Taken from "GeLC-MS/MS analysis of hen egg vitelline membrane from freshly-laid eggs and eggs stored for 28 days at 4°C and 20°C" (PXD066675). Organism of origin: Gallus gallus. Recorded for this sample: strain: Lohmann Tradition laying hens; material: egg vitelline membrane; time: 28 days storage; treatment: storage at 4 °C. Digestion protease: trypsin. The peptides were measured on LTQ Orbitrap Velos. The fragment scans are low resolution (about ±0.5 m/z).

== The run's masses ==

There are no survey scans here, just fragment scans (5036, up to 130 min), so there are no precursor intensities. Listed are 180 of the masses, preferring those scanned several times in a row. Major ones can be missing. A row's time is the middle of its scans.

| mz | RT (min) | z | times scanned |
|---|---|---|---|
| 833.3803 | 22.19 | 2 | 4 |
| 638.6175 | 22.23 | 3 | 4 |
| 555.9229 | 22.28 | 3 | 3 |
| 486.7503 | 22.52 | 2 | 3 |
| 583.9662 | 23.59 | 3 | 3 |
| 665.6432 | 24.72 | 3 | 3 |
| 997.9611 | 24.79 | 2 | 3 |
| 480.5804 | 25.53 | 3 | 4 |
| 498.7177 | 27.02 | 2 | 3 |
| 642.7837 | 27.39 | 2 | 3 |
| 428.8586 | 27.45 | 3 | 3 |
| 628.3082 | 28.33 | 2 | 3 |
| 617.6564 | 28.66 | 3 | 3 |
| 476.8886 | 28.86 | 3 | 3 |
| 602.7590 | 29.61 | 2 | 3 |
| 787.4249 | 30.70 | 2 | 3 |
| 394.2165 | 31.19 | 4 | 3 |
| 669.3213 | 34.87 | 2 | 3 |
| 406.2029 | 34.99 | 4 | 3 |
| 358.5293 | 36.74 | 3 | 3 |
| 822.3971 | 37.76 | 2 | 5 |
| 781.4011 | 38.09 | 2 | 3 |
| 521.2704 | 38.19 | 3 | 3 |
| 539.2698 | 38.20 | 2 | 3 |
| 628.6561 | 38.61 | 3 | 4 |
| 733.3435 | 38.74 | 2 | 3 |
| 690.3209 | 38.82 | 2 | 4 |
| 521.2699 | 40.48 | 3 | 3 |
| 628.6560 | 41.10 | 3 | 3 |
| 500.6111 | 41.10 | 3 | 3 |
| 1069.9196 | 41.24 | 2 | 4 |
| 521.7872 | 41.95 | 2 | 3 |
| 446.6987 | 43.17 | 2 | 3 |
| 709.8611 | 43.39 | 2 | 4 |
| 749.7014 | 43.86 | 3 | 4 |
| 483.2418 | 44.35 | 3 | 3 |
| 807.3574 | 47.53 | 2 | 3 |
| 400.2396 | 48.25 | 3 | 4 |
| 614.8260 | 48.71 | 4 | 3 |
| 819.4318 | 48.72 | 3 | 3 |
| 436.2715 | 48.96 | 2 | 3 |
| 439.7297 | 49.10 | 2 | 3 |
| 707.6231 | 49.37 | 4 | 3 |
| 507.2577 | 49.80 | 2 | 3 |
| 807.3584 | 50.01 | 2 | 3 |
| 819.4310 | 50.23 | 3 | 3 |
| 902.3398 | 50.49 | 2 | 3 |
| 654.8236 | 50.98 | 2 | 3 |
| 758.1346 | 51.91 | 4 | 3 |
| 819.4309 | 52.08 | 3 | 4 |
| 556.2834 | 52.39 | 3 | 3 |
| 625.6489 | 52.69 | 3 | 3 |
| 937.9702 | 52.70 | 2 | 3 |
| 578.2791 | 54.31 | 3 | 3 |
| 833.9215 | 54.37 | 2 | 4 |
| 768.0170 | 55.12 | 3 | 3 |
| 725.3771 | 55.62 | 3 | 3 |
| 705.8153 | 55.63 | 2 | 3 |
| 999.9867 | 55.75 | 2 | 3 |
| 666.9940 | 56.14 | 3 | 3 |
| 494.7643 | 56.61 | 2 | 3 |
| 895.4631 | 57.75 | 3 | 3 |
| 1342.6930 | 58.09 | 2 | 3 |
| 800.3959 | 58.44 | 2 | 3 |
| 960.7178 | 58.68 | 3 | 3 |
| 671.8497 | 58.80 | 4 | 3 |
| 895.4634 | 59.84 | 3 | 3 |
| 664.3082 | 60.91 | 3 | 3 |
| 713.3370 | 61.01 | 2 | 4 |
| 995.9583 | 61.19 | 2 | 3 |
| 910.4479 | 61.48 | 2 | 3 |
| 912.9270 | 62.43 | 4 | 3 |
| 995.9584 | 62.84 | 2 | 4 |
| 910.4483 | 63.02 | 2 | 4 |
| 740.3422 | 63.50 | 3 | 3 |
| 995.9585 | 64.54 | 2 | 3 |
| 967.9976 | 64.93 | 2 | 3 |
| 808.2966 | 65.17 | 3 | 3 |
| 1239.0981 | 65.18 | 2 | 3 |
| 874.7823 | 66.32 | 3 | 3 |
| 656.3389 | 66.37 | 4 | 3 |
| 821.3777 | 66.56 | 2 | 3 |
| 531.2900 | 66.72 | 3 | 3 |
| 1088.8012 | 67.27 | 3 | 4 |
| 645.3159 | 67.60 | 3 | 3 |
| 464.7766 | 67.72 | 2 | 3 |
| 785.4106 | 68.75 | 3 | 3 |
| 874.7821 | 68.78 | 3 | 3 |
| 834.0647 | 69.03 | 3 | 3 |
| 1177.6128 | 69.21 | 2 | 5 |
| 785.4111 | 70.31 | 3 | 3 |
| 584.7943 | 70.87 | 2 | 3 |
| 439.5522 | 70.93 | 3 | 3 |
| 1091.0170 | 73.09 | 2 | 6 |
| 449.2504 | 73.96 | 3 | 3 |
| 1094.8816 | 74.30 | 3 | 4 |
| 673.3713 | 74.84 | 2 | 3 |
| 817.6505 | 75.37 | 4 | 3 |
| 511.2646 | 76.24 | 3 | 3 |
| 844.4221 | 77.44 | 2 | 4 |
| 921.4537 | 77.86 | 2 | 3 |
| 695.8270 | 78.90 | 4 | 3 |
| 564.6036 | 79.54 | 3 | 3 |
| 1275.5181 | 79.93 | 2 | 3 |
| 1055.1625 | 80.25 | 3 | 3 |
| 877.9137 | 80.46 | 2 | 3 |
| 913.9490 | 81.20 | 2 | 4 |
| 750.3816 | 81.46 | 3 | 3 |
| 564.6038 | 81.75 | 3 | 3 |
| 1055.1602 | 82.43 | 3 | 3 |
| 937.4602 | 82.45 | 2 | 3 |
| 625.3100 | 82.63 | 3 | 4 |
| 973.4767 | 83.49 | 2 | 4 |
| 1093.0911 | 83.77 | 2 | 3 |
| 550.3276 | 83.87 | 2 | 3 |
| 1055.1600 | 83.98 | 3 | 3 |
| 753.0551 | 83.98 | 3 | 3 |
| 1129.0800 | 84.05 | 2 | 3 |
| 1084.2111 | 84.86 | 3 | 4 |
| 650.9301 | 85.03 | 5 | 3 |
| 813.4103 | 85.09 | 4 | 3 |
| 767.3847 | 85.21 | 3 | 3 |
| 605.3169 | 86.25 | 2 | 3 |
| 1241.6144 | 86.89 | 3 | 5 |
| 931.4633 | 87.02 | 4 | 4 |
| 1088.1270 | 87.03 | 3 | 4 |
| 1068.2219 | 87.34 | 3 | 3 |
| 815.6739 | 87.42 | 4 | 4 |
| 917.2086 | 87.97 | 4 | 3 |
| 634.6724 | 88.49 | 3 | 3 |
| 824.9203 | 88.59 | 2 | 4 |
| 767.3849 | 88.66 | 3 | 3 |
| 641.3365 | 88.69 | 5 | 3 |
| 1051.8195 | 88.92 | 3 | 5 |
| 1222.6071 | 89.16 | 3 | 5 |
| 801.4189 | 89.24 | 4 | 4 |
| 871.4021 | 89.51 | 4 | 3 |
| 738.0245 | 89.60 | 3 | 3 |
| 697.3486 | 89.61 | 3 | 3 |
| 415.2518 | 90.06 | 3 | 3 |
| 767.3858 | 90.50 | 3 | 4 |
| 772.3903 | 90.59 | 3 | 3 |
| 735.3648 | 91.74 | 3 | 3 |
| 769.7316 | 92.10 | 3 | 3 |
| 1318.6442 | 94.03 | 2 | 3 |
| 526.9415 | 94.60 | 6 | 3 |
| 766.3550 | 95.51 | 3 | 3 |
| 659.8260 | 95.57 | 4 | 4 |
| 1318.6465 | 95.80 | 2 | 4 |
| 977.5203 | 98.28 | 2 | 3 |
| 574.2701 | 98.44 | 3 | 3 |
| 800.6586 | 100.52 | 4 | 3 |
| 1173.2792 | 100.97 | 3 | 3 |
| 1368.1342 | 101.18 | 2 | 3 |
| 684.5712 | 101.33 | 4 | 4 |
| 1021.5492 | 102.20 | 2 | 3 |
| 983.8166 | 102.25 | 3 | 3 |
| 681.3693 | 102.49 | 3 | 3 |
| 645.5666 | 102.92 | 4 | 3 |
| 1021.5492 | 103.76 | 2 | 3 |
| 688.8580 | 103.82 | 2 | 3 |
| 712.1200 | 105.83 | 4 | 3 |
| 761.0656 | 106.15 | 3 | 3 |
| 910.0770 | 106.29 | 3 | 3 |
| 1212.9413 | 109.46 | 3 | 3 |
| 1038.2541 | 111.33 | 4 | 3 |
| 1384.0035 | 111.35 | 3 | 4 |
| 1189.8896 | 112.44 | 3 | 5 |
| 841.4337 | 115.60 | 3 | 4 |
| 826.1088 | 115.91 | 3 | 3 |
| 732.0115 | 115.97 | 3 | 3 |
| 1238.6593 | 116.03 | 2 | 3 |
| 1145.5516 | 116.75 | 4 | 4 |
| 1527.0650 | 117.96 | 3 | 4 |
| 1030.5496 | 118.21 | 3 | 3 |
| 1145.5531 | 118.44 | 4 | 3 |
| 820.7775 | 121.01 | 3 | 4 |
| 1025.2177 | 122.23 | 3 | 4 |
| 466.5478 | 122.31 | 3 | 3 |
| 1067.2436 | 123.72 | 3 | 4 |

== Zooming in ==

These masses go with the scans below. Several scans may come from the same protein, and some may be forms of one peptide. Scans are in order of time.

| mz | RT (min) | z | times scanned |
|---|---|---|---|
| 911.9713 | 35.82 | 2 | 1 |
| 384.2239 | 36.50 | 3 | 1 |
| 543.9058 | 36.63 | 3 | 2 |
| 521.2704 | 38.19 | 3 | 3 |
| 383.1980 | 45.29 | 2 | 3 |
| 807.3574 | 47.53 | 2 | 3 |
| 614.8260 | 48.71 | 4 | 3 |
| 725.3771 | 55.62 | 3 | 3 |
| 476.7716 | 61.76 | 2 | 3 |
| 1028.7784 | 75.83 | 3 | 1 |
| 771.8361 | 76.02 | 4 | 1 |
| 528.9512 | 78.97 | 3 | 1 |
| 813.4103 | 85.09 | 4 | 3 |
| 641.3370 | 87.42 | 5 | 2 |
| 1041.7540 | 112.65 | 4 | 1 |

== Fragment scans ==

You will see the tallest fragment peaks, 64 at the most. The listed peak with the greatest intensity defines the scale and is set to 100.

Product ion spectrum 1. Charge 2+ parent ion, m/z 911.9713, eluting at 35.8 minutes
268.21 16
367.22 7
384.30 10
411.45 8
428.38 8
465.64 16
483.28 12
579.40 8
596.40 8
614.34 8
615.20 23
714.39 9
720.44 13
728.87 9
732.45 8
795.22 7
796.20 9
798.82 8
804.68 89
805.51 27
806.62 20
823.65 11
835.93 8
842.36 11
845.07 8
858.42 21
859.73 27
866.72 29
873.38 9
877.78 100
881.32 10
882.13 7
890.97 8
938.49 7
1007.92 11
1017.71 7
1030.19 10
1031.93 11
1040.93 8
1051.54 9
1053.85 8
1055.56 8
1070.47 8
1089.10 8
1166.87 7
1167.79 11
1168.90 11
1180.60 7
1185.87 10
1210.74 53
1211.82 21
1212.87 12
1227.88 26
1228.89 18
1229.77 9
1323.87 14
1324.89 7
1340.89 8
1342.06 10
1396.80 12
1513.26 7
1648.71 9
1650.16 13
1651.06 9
Putative IDs:
  TNPAVIPIEC[+57.0215]HYPRR	99%
Protein: Zona pellucida sperm-binding protein 3 (ZP3, P79762)
Peak assignments: 367.22 b4-NH3, 384.30 b4, 411.45 y3-NH3, 428.38 y3, 483.28 b5, 579.40 b6-NH3, 596.40 b6, 614.34 y9^2+, 720.44 y11^2+, 804.68 y13^2+, 1017.71 y7, 1210.74 y9-NH3, 1211.82 y9-NH3 M+1, 1227.88 y9, 1228.89 y9 M+1, 1340.89 y10, 1648.71 b14

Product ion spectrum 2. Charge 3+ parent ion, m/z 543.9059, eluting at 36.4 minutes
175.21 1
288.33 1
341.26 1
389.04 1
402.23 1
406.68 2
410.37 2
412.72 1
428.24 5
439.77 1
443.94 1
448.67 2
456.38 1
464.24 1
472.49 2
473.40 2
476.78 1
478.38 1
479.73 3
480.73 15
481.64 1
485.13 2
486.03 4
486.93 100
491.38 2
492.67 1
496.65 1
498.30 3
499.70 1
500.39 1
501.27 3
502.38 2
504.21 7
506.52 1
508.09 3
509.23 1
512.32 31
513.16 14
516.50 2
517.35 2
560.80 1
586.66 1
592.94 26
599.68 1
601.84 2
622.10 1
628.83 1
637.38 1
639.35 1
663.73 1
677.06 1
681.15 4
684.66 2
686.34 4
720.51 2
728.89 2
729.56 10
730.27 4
Putative IDs: not identified

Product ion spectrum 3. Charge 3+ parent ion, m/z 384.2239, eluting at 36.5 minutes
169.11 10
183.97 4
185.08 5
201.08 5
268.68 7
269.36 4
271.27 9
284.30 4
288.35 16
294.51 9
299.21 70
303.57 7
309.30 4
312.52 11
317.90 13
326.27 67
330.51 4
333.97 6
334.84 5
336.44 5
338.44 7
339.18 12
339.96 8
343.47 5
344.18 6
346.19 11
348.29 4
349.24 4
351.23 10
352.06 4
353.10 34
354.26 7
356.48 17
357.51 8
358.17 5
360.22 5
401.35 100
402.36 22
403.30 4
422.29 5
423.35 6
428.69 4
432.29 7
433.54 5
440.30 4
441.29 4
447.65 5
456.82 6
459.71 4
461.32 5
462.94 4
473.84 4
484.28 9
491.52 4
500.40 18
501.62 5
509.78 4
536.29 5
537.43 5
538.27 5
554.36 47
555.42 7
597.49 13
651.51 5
Putative IDs:
  PSPASNPVIIR	99%
Protein: Zona pellucida sperm-binding protein 3 (ZP3, P79762)
Peak assignments: 185.08 b2, 271.27 y2-NH3, 288.35 y2, 299.21 y5^2+, 326.27 b7^2+, 353.10 b4, 354.26 b4 M+1, 356.48 y6^2+, 401.35 y3, 402.36 y3 M+1, 440.30 b5, 484.28 y9^2+, 500.40 y4, 554.36 b6, 555.42 b6 M+1, 597.49 y5

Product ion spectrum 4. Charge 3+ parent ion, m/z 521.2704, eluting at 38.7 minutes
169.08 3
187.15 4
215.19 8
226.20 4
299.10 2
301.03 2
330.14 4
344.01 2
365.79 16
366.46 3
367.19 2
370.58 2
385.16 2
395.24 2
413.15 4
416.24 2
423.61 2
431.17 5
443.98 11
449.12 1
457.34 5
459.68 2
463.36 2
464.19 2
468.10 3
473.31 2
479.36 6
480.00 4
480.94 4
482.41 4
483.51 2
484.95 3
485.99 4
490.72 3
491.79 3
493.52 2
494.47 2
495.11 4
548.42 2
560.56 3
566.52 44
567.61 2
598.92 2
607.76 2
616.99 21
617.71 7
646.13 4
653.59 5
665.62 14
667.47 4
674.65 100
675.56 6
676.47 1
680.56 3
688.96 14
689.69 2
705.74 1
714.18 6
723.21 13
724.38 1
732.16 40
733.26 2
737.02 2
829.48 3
Putative IDs:
  VDDTSSAFITPRPR	99%
Protein: Zona pellucida sperm-binding protein 3 (ZP3, P79762)
Peak assignments: 187.15 a2, 215.19 b2, 330.14 b3, 413.15 b4-H2O, 431.17 b4, 443.98 y7^2+, 479.36 y8^2+, 566.52 y10^2+, 616.99 y11^2+, 665.62 y12-H2O^2+, 674.65 y12^2+, 723.21 y13-H2O^2+ or y13-NH3^2+, 732.16 y13^2+

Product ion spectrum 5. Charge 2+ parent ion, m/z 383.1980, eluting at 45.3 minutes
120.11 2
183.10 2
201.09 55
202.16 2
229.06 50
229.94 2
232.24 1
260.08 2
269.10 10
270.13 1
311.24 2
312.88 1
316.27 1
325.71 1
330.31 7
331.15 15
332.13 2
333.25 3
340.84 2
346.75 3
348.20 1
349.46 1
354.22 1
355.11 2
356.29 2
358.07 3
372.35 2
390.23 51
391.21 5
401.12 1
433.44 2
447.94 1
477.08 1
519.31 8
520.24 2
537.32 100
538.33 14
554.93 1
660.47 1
Putative IDs:
  DLFGTGR	99%
Protein: Zona pellucida sperm-binding protein 3 (ZP3, P79762)
Peak assignments: 201.09 a2, 229.06 b2, 269.10 y5^2+, 333.25 y3, 358.07 b3-H2O, 390.23 y4, 391.21 y4 M+1, 519.31 y5-H2O, 537.32 y5, 538.33 y5 M+1

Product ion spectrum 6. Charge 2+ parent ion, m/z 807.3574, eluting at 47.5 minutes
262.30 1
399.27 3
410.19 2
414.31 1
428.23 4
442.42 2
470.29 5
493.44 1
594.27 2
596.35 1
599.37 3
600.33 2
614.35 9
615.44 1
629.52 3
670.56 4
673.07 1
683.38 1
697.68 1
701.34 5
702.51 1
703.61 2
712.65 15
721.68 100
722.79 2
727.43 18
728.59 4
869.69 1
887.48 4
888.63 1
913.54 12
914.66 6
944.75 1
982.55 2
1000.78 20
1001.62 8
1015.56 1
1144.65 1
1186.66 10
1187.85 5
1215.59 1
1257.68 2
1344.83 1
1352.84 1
Putative IDs:
  GDPSAWSWGAEAHSR	99%
Protein: Zona pellucida sperm-binding protein 3 (ZP3, P79762)
Peak assignments: 399.27 y3, 428.23 b5, 470.29 y4, 596.35 b6-H2O, 599.37 y5, 600.33 y5 M+1, 614.35 b6, 615.44 b6 M+1, 629.52 y11^2+, 670.56 y6, 683.38 b7-H2O, 701.34 b7, 702.51 b7 M+1, 712.65 y13-H2O^2+, 721.68 y13^2+, 727.43 y7, 728.59 y7 M+1, 887.48 b8, 888.63 b8 M+1, 913.54 y8, 914.66 y8 M+1, 1000.78 y9, 1001.62 y9 M+1, 1015.56 b10, 1186.66 y10, 1187.85 y10 M+1, 1215.59 b12, 1257.68 y11

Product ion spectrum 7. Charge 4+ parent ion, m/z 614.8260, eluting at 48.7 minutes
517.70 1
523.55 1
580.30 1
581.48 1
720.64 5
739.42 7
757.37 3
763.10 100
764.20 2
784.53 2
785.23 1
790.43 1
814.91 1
Putative IDs:
  AVAGSHPVAVQC[+57.0215]QEAQLVVTVHR	90%
Protein: Zona pellucida sperm-binding protein 3 (ZP3, P79762)
Peak assignments: 720.64 y12^2+, 739.42 y20^3+, 763.10 y21^3+

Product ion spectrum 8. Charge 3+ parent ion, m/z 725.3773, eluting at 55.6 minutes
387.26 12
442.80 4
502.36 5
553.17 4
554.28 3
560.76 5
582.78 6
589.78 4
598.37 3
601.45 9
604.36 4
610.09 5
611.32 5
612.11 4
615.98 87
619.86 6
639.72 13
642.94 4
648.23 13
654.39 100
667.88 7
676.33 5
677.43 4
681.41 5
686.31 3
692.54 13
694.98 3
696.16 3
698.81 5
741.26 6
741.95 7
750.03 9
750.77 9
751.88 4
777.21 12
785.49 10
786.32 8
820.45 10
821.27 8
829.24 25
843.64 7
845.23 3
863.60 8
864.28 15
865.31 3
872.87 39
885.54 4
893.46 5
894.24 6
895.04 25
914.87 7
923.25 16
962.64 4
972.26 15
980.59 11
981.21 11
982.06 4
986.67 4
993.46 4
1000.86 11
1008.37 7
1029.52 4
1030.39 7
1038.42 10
Compared with scan 4, this peptide measures about 612.32 Da heavier. Moved by the same mass, divided by the ion's charge: scan 4's y7^2+ to 750.03 (y12^2+ here), y8^2+ to 785.49 (y13^2+ here), y10^2+ to 872.87 (y15^2+ here), y11^2+ to 923.25 (y16^2+ here), y12^2+ to 980.59 (y17^2+ here).
Putative IDs:
  VDDTSSAFITPRPREDVLR	99%
Protein: Zona pellucida sperm-binding protein 3 (ZP3, P79762)
Peak assignments: 387.26 y3, 502.36 y4, 615.98 y16^3+, 619.86 y10^2+, 648.23 a7 or y17-H2O^3+, 654.39 y17^3+, 692.54 y18^3+, 750.03 y12^2+, 785.49 y13^2+, 829.24 y14^2+, 872.87 y15^2+, 923.25 y16^2+, 980.59 y17^2+, 1000.86 b18^2+, 1038.42 y18^2+

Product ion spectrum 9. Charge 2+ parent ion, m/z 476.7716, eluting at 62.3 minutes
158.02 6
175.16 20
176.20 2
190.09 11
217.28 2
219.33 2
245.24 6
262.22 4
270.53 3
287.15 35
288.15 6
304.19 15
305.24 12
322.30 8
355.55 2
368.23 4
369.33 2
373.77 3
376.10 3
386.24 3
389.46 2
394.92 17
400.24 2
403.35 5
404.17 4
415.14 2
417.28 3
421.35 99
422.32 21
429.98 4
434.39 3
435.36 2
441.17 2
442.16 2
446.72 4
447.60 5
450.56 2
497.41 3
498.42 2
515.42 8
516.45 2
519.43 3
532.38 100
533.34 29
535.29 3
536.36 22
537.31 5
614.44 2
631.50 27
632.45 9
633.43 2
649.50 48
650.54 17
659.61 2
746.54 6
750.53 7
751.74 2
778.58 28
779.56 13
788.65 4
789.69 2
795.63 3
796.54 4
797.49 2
Putative IDs:
  FRIDVFR	99%
Protein: Zona pellucida sperm-binding protein 3 (ZP3, P79762)
Peak assignments: 175.16 y1, 287.15 b2-NH3, 304.19 b2, 322.30 y2, 400.24 b3-NH3, 417.28 b3, 421.35 y3, 422.32 y3 M+1, 515.42 b4-NH3, 516.45 b4-NH3 M+1, 519.43 y4-NH3, 532.38 b4, 533.34 b4 M+1, 536.36 y4, 537.31 y4 M+1, 614.44 b5-NH3, 631.50 b5, 649.50 y5, 650.54 y5 M+1, 750.53 a6, 778.58 b6, 779.56 b6 M+1

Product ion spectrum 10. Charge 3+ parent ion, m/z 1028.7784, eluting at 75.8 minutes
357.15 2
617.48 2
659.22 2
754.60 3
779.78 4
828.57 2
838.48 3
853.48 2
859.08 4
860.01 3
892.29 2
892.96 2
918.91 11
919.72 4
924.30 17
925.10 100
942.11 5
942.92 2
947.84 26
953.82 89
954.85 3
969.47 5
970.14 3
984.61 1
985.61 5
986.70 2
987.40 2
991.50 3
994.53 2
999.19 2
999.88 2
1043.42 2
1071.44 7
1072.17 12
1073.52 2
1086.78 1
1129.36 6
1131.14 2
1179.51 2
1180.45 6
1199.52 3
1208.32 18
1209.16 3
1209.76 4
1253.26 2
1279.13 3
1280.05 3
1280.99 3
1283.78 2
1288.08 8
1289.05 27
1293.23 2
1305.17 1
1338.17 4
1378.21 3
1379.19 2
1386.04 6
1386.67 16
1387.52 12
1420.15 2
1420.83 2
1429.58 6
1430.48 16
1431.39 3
Putative IDs:
  ILSPVC[+57.0215]GTDGFTYDNEC[+57.0215]GIC[+57.0215]AHNAEQR	99%
Protein: Ovoinhibitor (SPINK5, P10184)
Peak assignments: 617.48 y5, 779.78 y13^2+, 918.91 y15^2+, 924.30 y24^3+, 947.84 y25-NH3^3+ or y25-H2O^3+, 953.82 y25^3+, 969.47 y16^2+, 1071.44 y18^2+, 1208.32 y21^2+, 1279.13 y22-H2O^2+, 1288.08 y22^2+, 1386.04 y24^2+, 1429.58 y25^2+

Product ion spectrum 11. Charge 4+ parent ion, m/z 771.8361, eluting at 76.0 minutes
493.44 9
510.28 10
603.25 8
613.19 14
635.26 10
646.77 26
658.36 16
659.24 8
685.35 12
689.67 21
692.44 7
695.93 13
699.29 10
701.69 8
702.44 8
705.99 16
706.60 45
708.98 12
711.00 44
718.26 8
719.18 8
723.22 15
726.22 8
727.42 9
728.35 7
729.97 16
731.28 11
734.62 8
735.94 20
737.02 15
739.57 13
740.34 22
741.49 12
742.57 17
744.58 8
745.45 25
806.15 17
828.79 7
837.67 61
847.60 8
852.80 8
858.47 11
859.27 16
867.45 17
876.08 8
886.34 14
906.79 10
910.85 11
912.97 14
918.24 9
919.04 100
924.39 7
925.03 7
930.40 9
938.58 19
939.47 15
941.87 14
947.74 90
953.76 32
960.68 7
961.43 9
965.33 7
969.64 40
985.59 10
The same neutral mass as scan 10, at another charge and at about the same time. Shared peaks include that scan's y15^2+, y16^2+ and y25^3+.
Putative IDs:
  ILSPVC[+57.0215]GTDGFTYDNEC[+57.0215]GIC[+57.0215]AHNAEQR	99%
Protein: Ovoinhibitor (SPINK5, P10184)
Peak assignments: 510.28 b5, 706.60 b13^2+, 727.42 b7, 837.67 y14^2+, 919.04 y15^2+, 953.76 y25^3+, 965.33 b17^2+, 969.64 y16^2+

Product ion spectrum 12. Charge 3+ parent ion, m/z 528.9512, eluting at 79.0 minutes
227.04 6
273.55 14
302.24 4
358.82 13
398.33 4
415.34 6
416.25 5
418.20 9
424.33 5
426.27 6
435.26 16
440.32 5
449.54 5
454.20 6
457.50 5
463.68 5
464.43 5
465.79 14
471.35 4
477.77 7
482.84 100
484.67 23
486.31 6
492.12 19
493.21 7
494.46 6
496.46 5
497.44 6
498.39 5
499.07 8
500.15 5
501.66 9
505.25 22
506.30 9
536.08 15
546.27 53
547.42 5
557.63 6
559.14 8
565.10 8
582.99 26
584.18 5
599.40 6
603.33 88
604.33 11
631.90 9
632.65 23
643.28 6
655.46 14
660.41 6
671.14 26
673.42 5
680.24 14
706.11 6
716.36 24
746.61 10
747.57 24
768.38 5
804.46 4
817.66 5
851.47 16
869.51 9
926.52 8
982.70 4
Putative IDs:
  LINAAD[+57.0215]LTLGPAAC[+57.0215]K	45%
  [+57.0215]-LINAADLTLGPAAC[+57.0215]K	20%
  anything else	35%
Protein: Zona pellucida sperm-binding protein 3 (ZP3, P79762), if the peptide is right
Peak assignments (best match): 302.24 y6^2+, 358.82 y7^2+, 426.27 b8-H2O^2+, 435.26 b8^2+, 465.79 y9^2+, 482.84 b9-H2O^2+, 492.12 b9^2+, 546.27 y5, 547.42 y5 M+1, 603.33 y6, 655.46 b6, 680.24 y13^2+, 716.36 y7, 768.38 b7, 851.47 b8-H2O, 869.51 b8, 982.70 b9

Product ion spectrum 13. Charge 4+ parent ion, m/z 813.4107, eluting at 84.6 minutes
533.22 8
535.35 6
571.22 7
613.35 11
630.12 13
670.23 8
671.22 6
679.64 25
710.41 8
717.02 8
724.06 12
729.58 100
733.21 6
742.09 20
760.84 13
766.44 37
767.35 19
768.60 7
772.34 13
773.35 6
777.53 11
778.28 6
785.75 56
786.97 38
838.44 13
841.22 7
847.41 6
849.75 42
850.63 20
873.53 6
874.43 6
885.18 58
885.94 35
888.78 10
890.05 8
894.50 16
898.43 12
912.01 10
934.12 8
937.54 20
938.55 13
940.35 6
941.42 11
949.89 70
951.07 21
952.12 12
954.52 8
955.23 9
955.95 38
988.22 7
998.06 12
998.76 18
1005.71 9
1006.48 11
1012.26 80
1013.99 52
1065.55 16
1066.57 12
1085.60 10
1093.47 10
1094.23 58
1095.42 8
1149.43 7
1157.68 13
Putative IDs:
  AAMAPLC[+57.0215]AAPLC[+57.0215]AALLC[+57.0215]AAAGLGGLRC[+57.0215]EAPPR	40%
  anything else	60%
Protein: Saposin B-type domain-containing protein (LOC425940, A0A8V0X4I7), if the peptide is right
Peak assignments: 729.58 y6, 885.18 y17^2+, 949.89 b19^2+, 954.52 b10, 998.76 y8, 1013.99 b21^2+, 1149.43 y22^2+

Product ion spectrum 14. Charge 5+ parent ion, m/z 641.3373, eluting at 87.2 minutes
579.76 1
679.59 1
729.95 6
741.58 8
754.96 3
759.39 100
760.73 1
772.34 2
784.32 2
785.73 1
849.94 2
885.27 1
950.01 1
Putative IDs:
  AVAGSHPVAVQC[+57.0215]QEAQLVVTVHRDLFGTGR	60%
  anything else	40%
Protein: Zona pellucida sperm-binding protein 3 (ZP3, P79762), if the peptide is right
Peak assignments: none

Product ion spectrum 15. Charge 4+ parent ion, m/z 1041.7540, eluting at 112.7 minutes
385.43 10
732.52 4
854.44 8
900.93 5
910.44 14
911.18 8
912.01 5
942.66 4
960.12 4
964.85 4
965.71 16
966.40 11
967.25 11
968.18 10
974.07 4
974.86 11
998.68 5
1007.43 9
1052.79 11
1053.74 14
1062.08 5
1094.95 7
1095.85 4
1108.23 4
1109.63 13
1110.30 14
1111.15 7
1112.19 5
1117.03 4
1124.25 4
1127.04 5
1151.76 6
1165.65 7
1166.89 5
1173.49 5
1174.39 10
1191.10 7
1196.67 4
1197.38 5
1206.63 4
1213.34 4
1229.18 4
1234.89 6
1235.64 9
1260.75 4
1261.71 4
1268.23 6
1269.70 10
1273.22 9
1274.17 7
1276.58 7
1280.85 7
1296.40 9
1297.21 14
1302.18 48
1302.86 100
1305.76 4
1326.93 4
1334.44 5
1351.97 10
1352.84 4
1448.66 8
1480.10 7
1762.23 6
Putative IDs:
  LM[+15.9949]SDDW[+31.9898]STERPFTGFQLGDILNIQAEVSTENHVPLR	25%
  LMSDDW[+31.9898]STERP[+15.9949]FTGFQLGDILNIQAEVSTENHVPLR	5%
  anything else	70%
Protein: Zona pellucida sperm-binding protein 3 (ZP3, P79762), if the peptide is right
Peak assignments (best match): 385.43 y3, 854.44 y15^2+, 965.71 y8, 974.07 b16^2+, 1052.79 y9, 1109.63 y20^2+, 1151.76 y10, 1269.70 b10, 1273.22 y33^3+, 1280.85 y11, 1302.18 y34^3+, 1334.44 b23-H2O^2+, 1351.97 y12, 1352.84 y12 M+1, 1448.66 y26^2+

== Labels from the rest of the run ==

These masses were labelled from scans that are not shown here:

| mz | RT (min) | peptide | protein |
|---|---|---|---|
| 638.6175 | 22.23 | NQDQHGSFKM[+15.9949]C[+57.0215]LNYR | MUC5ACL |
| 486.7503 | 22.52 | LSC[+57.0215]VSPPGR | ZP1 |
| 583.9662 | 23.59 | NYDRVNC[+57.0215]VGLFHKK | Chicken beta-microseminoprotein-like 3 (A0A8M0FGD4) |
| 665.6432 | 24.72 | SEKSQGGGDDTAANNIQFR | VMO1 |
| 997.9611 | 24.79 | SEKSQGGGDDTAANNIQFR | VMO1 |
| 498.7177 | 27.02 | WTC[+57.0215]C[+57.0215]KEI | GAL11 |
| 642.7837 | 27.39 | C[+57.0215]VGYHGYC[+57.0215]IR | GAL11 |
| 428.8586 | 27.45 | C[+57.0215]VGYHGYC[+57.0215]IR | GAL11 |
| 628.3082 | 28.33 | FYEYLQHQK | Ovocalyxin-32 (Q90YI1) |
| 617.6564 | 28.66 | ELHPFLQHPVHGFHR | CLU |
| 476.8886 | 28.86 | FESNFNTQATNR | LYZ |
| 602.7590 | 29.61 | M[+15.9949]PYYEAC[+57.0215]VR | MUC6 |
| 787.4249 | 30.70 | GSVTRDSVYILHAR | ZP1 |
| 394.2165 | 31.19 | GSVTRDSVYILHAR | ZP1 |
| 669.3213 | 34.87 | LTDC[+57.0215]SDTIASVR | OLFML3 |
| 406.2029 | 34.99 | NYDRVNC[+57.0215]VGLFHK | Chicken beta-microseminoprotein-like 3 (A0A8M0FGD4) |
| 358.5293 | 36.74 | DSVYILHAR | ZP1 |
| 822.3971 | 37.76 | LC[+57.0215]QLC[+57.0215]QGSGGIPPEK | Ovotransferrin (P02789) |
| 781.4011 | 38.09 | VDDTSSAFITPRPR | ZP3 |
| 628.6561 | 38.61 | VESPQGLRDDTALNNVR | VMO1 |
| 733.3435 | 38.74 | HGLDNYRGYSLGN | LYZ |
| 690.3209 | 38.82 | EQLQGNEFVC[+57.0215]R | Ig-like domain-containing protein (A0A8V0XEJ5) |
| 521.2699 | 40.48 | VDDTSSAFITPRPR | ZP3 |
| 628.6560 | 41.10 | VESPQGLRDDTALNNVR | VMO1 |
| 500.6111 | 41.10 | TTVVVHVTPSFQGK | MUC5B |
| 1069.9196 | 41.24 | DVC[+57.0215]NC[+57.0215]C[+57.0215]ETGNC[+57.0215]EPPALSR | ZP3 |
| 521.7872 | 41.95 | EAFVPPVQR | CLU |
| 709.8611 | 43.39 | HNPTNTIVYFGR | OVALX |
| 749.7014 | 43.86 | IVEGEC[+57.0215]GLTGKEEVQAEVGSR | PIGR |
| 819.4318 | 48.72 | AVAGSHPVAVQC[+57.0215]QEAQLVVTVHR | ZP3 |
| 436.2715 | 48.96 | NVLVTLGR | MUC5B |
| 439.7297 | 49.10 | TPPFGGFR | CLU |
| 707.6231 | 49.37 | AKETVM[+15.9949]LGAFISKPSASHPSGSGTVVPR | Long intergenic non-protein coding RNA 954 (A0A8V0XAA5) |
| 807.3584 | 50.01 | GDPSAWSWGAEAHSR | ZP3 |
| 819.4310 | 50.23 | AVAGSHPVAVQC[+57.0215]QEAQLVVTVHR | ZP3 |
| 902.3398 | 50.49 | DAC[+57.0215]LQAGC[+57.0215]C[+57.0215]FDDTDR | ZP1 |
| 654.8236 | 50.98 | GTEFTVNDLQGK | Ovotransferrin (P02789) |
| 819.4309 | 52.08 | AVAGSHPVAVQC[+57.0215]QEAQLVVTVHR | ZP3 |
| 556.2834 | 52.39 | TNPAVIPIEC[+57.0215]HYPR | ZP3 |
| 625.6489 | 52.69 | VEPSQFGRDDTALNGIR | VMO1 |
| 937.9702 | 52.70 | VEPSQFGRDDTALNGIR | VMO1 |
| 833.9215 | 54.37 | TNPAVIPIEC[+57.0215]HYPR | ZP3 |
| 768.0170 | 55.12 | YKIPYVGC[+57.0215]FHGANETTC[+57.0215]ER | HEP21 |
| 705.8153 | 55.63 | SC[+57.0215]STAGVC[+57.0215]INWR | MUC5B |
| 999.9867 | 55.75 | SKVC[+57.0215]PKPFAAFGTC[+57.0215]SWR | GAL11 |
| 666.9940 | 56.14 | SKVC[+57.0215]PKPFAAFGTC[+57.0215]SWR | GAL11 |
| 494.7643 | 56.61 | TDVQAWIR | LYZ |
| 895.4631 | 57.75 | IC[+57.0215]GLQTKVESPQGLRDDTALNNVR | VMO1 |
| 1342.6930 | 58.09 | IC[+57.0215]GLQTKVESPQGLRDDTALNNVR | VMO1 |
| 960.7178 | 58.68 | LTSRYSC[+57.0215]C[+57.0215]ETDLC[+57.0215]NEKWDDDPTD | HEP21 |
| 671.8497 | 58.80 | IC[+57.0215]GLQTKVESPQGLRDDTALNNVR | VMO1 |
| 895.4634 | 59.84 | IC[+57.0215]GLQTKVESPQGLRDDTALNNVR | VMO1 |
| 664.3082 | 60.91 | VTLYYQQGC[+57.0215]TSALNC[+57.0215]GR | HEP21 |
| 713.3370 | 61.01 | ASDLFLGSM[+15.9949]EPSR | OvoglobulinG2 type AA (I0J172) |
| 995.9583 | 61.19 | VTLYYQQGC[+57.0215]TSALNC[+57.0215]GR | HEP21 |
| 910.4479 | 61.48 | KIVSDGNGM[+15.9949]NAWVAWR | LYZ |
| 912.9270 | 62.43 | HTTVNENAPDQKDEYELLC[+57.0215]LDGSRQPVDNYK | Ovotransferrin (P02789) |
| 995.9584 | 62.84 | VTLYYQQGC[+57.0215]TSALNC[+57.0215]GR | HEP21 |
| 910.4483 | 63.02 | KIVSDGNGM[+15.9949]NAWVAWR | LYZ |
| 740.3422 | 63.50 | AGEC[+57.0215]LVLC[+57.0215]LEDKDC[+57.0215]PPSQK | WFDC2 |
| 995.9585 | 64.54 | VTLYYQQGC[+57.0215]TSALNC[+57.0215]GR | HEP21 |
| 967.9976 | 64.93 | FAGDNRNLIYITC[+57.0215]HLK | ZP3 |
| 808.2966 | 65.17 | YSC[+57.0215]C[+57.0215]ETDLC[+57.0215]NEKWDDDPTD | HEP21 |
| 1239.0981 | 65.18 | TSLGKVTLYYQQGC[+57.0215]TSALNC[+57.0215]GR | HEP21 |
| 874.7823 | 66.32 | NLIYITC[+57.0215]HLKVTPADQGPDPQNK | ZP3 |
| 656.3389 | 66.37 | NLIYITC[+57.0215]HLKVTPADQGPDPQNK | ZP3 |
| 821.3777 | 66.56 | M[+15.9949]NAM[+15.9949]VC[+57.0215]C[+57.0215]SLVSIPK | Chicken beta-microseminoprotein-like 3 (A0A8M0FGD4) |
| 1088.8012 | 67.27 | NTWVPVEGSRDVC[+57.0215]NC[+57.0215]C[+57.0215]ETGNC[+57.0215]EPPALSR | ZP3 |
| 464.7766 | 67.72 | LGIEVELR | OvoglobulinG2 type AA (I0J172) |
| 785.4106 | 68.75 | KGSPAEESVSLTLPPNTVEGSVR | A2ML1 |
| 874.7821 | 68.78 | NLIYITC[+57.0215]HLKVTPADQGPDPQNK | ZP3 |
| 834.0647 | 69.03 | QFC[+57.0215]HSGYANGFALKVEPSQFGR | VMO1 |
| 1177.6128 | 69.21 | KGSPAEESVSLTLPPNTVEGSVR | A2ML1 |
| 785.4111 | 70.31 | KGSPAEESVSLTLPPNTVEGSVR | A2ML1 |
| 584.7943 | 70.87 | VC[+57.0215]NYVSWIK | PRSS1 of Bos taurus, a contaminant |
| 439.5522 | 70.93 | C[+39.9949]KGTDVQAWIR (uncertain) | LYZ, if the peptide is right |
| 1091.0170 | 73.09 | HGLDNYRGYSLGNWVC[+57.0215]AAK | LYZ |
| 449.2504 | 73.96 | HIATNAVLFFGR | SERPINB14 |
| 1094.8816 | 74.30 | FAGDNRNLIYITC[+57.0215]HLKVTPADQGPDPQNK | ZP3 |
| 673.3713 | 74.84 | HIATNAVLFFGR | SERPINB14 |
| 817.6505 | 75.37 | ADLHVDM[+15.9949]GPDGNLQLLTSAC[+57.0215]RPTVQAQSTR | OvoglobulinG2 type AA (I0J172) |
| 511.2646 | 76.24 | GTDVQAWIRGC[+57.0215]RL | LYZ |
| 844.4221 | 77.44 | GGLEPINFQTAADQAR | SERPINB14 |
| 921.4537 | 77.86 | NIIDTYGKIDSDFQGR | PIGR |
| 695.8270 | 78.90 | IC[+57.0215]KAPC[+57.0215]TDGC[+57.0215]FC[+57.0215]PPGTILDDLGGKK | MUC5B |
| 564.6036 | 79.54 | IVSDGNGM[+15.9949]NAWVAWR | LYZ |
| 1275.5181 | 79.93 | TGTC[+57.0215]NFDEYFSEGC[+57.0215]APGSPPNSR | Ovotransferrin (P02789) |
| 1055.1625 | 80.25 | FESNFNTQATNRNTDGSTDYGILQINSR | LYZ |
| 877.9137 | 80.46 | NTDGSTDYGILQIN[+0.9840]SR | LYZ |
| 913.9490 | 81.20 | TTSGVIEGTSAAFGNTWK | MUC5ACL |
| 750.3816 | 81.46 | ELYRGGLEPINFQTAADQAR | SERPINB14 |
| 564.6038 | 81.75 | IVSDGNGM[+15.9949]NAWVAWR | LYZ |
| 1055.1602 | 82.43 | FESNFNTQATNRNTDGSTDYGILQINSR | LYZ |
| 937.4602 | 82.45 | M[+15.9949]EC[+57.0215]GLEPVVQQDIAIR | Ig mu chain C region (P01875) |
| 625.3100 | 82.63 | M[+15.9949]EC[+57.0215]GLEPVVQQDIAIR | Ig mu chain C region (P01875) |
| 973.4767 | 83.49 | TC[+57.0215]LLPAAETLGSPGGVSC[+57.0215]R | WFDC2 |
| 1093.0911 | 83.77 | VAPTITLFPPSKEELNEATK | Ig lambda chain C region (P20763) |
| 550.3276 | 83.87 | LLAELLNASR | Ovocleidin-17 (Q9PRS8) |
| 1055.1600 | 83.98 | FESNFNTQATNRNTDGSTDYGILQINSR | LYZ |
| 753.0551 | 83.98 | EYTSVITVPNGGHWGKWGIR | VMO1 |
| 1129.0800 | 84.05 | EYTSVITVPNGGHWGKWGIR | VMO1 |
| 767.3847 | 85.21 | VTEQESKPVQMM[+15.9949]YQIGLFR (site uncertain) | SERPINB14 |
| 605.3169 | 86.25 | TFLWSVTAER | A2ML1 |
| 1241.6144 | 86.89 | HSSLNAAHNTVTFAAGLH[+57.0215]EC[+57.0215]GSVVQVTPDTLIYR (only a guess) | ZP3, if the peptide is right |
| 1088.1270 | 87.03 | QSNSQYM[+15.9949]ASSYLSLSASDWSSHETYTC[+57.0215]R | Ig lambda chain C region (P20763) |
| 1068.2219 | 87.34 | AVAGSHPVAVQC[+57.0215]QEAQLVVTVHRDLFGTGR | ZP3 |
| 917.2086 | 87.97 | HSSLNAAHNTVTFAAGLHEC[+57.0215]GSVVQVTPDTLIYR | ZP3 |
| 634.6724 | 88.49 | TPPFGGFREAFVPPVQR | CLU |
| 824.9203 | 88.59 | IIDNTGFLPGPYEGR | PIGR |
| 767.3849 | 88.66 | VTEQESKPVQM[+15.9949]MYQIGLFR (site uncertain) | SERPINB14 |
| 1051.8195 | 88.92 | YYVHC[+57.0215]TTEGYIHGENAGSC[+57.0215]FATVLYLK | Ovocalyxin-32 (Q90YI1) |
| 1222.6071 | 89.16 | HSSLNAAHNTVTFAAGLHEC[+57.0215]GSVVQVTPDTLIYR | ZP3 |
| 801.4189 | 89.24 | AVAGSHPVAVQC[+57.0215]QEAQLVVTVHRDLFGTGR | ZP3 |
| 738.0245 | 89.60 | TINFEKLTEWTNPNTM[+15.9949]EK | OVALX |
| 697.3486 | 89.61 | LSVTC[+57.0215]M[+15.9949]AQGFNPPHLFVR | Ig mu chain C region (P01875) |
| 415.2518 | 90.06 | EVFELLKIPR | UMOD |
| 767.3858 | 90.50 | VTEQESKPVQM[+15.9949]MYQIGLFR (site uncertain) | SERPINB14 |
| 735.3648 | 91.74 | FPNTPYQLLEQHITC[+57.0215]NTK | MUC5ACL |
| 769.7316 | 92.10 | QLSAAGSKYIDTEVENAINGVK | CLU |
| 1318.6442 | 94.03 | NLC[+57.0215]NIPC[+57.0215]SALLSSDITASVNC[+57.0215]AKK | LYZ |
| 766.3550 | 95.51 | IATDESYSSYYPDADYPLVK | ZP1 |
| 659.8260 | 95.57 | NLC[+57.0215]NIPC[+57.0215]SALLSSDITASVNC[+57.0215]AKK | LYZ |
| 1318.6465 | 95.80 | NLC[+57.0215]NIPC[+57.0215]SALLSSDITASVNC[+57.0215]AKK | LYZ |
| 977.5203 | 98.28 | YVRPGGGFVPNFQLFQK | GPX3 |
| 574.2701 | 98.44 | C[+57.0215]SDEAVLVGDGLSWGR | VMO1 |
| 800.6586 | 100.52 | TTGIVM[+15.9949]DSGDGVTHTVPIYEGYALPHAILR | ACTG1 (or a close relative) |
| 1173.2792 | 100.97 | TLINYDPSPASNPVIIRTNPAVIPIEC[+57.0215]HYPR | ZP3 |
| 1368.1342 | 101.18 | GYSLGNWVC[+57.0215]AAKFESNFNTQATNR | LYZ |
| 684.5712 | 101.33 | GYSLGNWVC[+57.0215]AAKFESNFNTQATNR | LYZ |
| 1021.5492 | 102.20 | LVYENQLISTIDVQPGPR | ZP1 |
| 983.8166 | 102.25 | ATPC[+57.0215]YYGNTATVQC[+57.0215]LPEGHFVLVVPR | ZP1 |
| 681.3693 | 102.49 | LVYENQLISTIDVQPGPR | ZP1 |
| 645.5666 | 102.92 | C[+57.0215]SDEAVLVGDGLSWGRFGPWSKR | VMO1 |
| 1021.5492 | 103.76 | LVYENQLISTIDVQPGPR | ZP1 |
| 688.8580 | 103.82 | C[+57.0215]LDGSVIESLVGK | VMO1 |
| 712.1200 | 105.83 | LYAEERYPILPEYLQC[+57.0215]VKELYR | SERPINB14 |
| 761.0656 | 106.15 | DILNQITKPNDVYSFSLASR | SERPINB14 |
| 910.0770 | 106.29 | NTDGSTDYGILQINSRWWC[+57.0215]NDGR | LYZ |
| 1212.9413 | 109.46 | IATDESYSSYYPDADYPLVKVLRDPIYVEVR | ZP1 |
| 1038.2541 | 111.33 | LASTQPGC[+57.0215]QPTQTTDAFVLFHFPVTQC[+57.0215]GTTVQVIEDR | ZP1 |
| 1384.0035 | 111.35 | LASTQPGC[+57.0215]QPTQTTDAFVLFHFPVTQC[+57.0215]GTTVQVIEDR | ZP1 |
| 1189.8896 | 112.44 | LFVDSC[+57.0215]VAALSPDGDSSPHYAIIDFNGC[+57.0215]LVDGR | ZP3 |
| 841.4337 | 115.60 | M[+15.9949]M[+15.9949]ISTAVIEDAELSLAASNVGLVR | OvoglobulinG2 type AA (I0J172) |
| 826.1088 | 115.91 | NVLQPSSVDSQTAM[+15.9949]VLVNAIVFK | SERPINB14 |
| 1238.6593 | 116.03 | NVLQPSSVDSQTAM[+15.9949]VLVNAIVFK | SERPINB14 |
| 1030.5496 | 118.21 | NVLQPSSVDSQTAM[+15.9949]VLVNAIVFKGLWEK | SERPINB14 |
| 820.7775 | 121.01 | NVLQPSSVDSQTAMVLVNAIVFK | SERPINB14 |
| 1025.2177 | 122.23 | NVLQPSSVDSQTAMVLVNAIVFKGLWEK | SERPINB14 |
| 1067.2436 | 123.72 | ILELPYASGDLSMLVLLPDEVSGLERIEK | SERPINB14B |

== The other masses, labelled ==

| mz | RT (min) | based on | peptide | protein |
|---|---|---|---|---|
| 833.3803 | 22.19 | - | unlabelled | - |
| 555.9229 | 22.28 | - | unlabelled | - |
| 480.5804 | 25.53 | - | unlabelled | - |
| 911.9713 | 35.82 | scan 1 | TNPAVIPIEC[+57.0215]HYPRR | ZP3 |
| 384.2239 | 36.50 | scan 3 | PSPASNPVIIR | ZP3 |
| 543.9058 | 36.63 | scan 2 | unlabelled | - |
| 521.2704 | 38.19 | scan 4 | VDDTSSAFITPRPR | ZP3 |
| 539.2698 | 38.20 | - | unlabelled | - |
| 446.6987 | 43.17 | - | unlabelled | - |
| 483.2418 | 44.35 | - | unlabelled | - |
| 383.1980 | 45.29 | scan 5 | DLFGTGR | ZP3 |
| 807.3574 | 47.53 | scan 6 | GDPSAWSWGAEAHSR | ZP3 |
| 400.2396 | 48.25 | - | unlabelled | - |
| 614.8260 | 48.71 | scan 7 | AVAGSHPVAVQC[+57.0215]QEAQLVVTVHR | ZP3 |
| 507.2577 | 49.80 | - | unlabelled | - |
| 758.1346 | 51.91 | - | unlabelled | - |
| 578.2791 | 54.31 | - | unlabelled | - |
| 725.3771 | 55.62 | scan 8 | VDDTSSAFITPRPREDVLR | ZP3 |
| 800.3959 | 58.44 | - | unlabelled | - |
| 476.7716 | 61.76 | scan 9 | FRIDVFR | ZP3 |
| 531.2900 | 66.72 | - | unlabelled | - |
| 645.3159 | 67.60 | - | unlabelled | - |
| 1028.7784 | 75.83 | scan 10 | ILSPVC[+57.0215]GTDGFTYDNEC[+57.0215]GIC[+57.0215]AHNAEQR | SPINK5 |
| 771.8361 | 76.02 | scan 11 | ILSPVC[+57.0215]GTDGFTYDNEC[+57.0215]GIC[+57.0215]AHNAEQR | SPINK5 |
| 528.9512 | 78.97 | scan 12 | LINAAD[+57.0215]LTLGPAAC[+57.0215]K (only a guess) | ZP3, if the peptide is right |
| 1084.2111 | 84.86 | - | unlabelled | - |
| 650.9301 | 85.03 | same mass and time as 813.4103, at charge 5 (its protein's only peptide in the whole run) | AAMAPLC[+57.0215]AAPLC[+57.0215]AALLC[+57.0215]AAAGLGGLRC[+57.0215]EAPPR (only a guess) | Saposin B-type domain-containing protein (A0A8V0X4I7), if the peptide is right (rests on one peptide) |
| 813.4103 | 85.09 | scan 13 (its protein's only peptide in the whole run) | AAMAPLC[+57.0215]AAPLC[+57.0215]AALLC[+57.0215]AAAGLGGLRC[+57.0215]EAPPR (only a guess) | Saposin B-type domain-containing protein (A0A8V0X4I7), if the peptide is right (rests on one peptide) |
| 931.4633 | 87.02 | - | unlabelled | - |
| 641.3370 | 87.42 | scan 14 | AVAGSHPVAVQC[+57.0215]QEAQLVVTVHRDLFGTGR (uncertain) | ZP3, if the peptide is right |
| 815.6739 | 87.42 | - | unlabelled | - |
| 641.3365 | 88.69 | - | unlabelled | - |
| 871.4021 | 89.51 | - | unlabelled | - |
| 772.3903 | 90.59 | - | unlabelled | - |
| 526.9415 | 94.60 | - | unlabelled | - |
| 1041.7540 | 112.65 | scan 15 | LM[+15.9949]SDDW[+31.9898]STERPFTGFQLGDILNIQAEVSTENHVPLR (only a guess) | ZP3, if the peptide is right |
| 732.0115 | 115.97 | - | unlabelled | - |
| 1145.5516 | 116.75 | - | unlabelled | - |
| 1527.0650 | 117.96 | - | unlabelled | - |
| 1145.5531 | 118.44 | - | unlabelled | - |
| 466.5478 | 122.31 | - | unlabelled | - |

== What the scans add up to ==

- Scans 1, 3, 4, 5, 6, 7, 8 and 9: 8 peptides of Zona pellucida sperm-binding protein 3 (ZP3, P79762). These scans cover residues 32-76, 132-157 and 257-282 of its 437 residues. Scans 12, 14 and 15 may belong here too.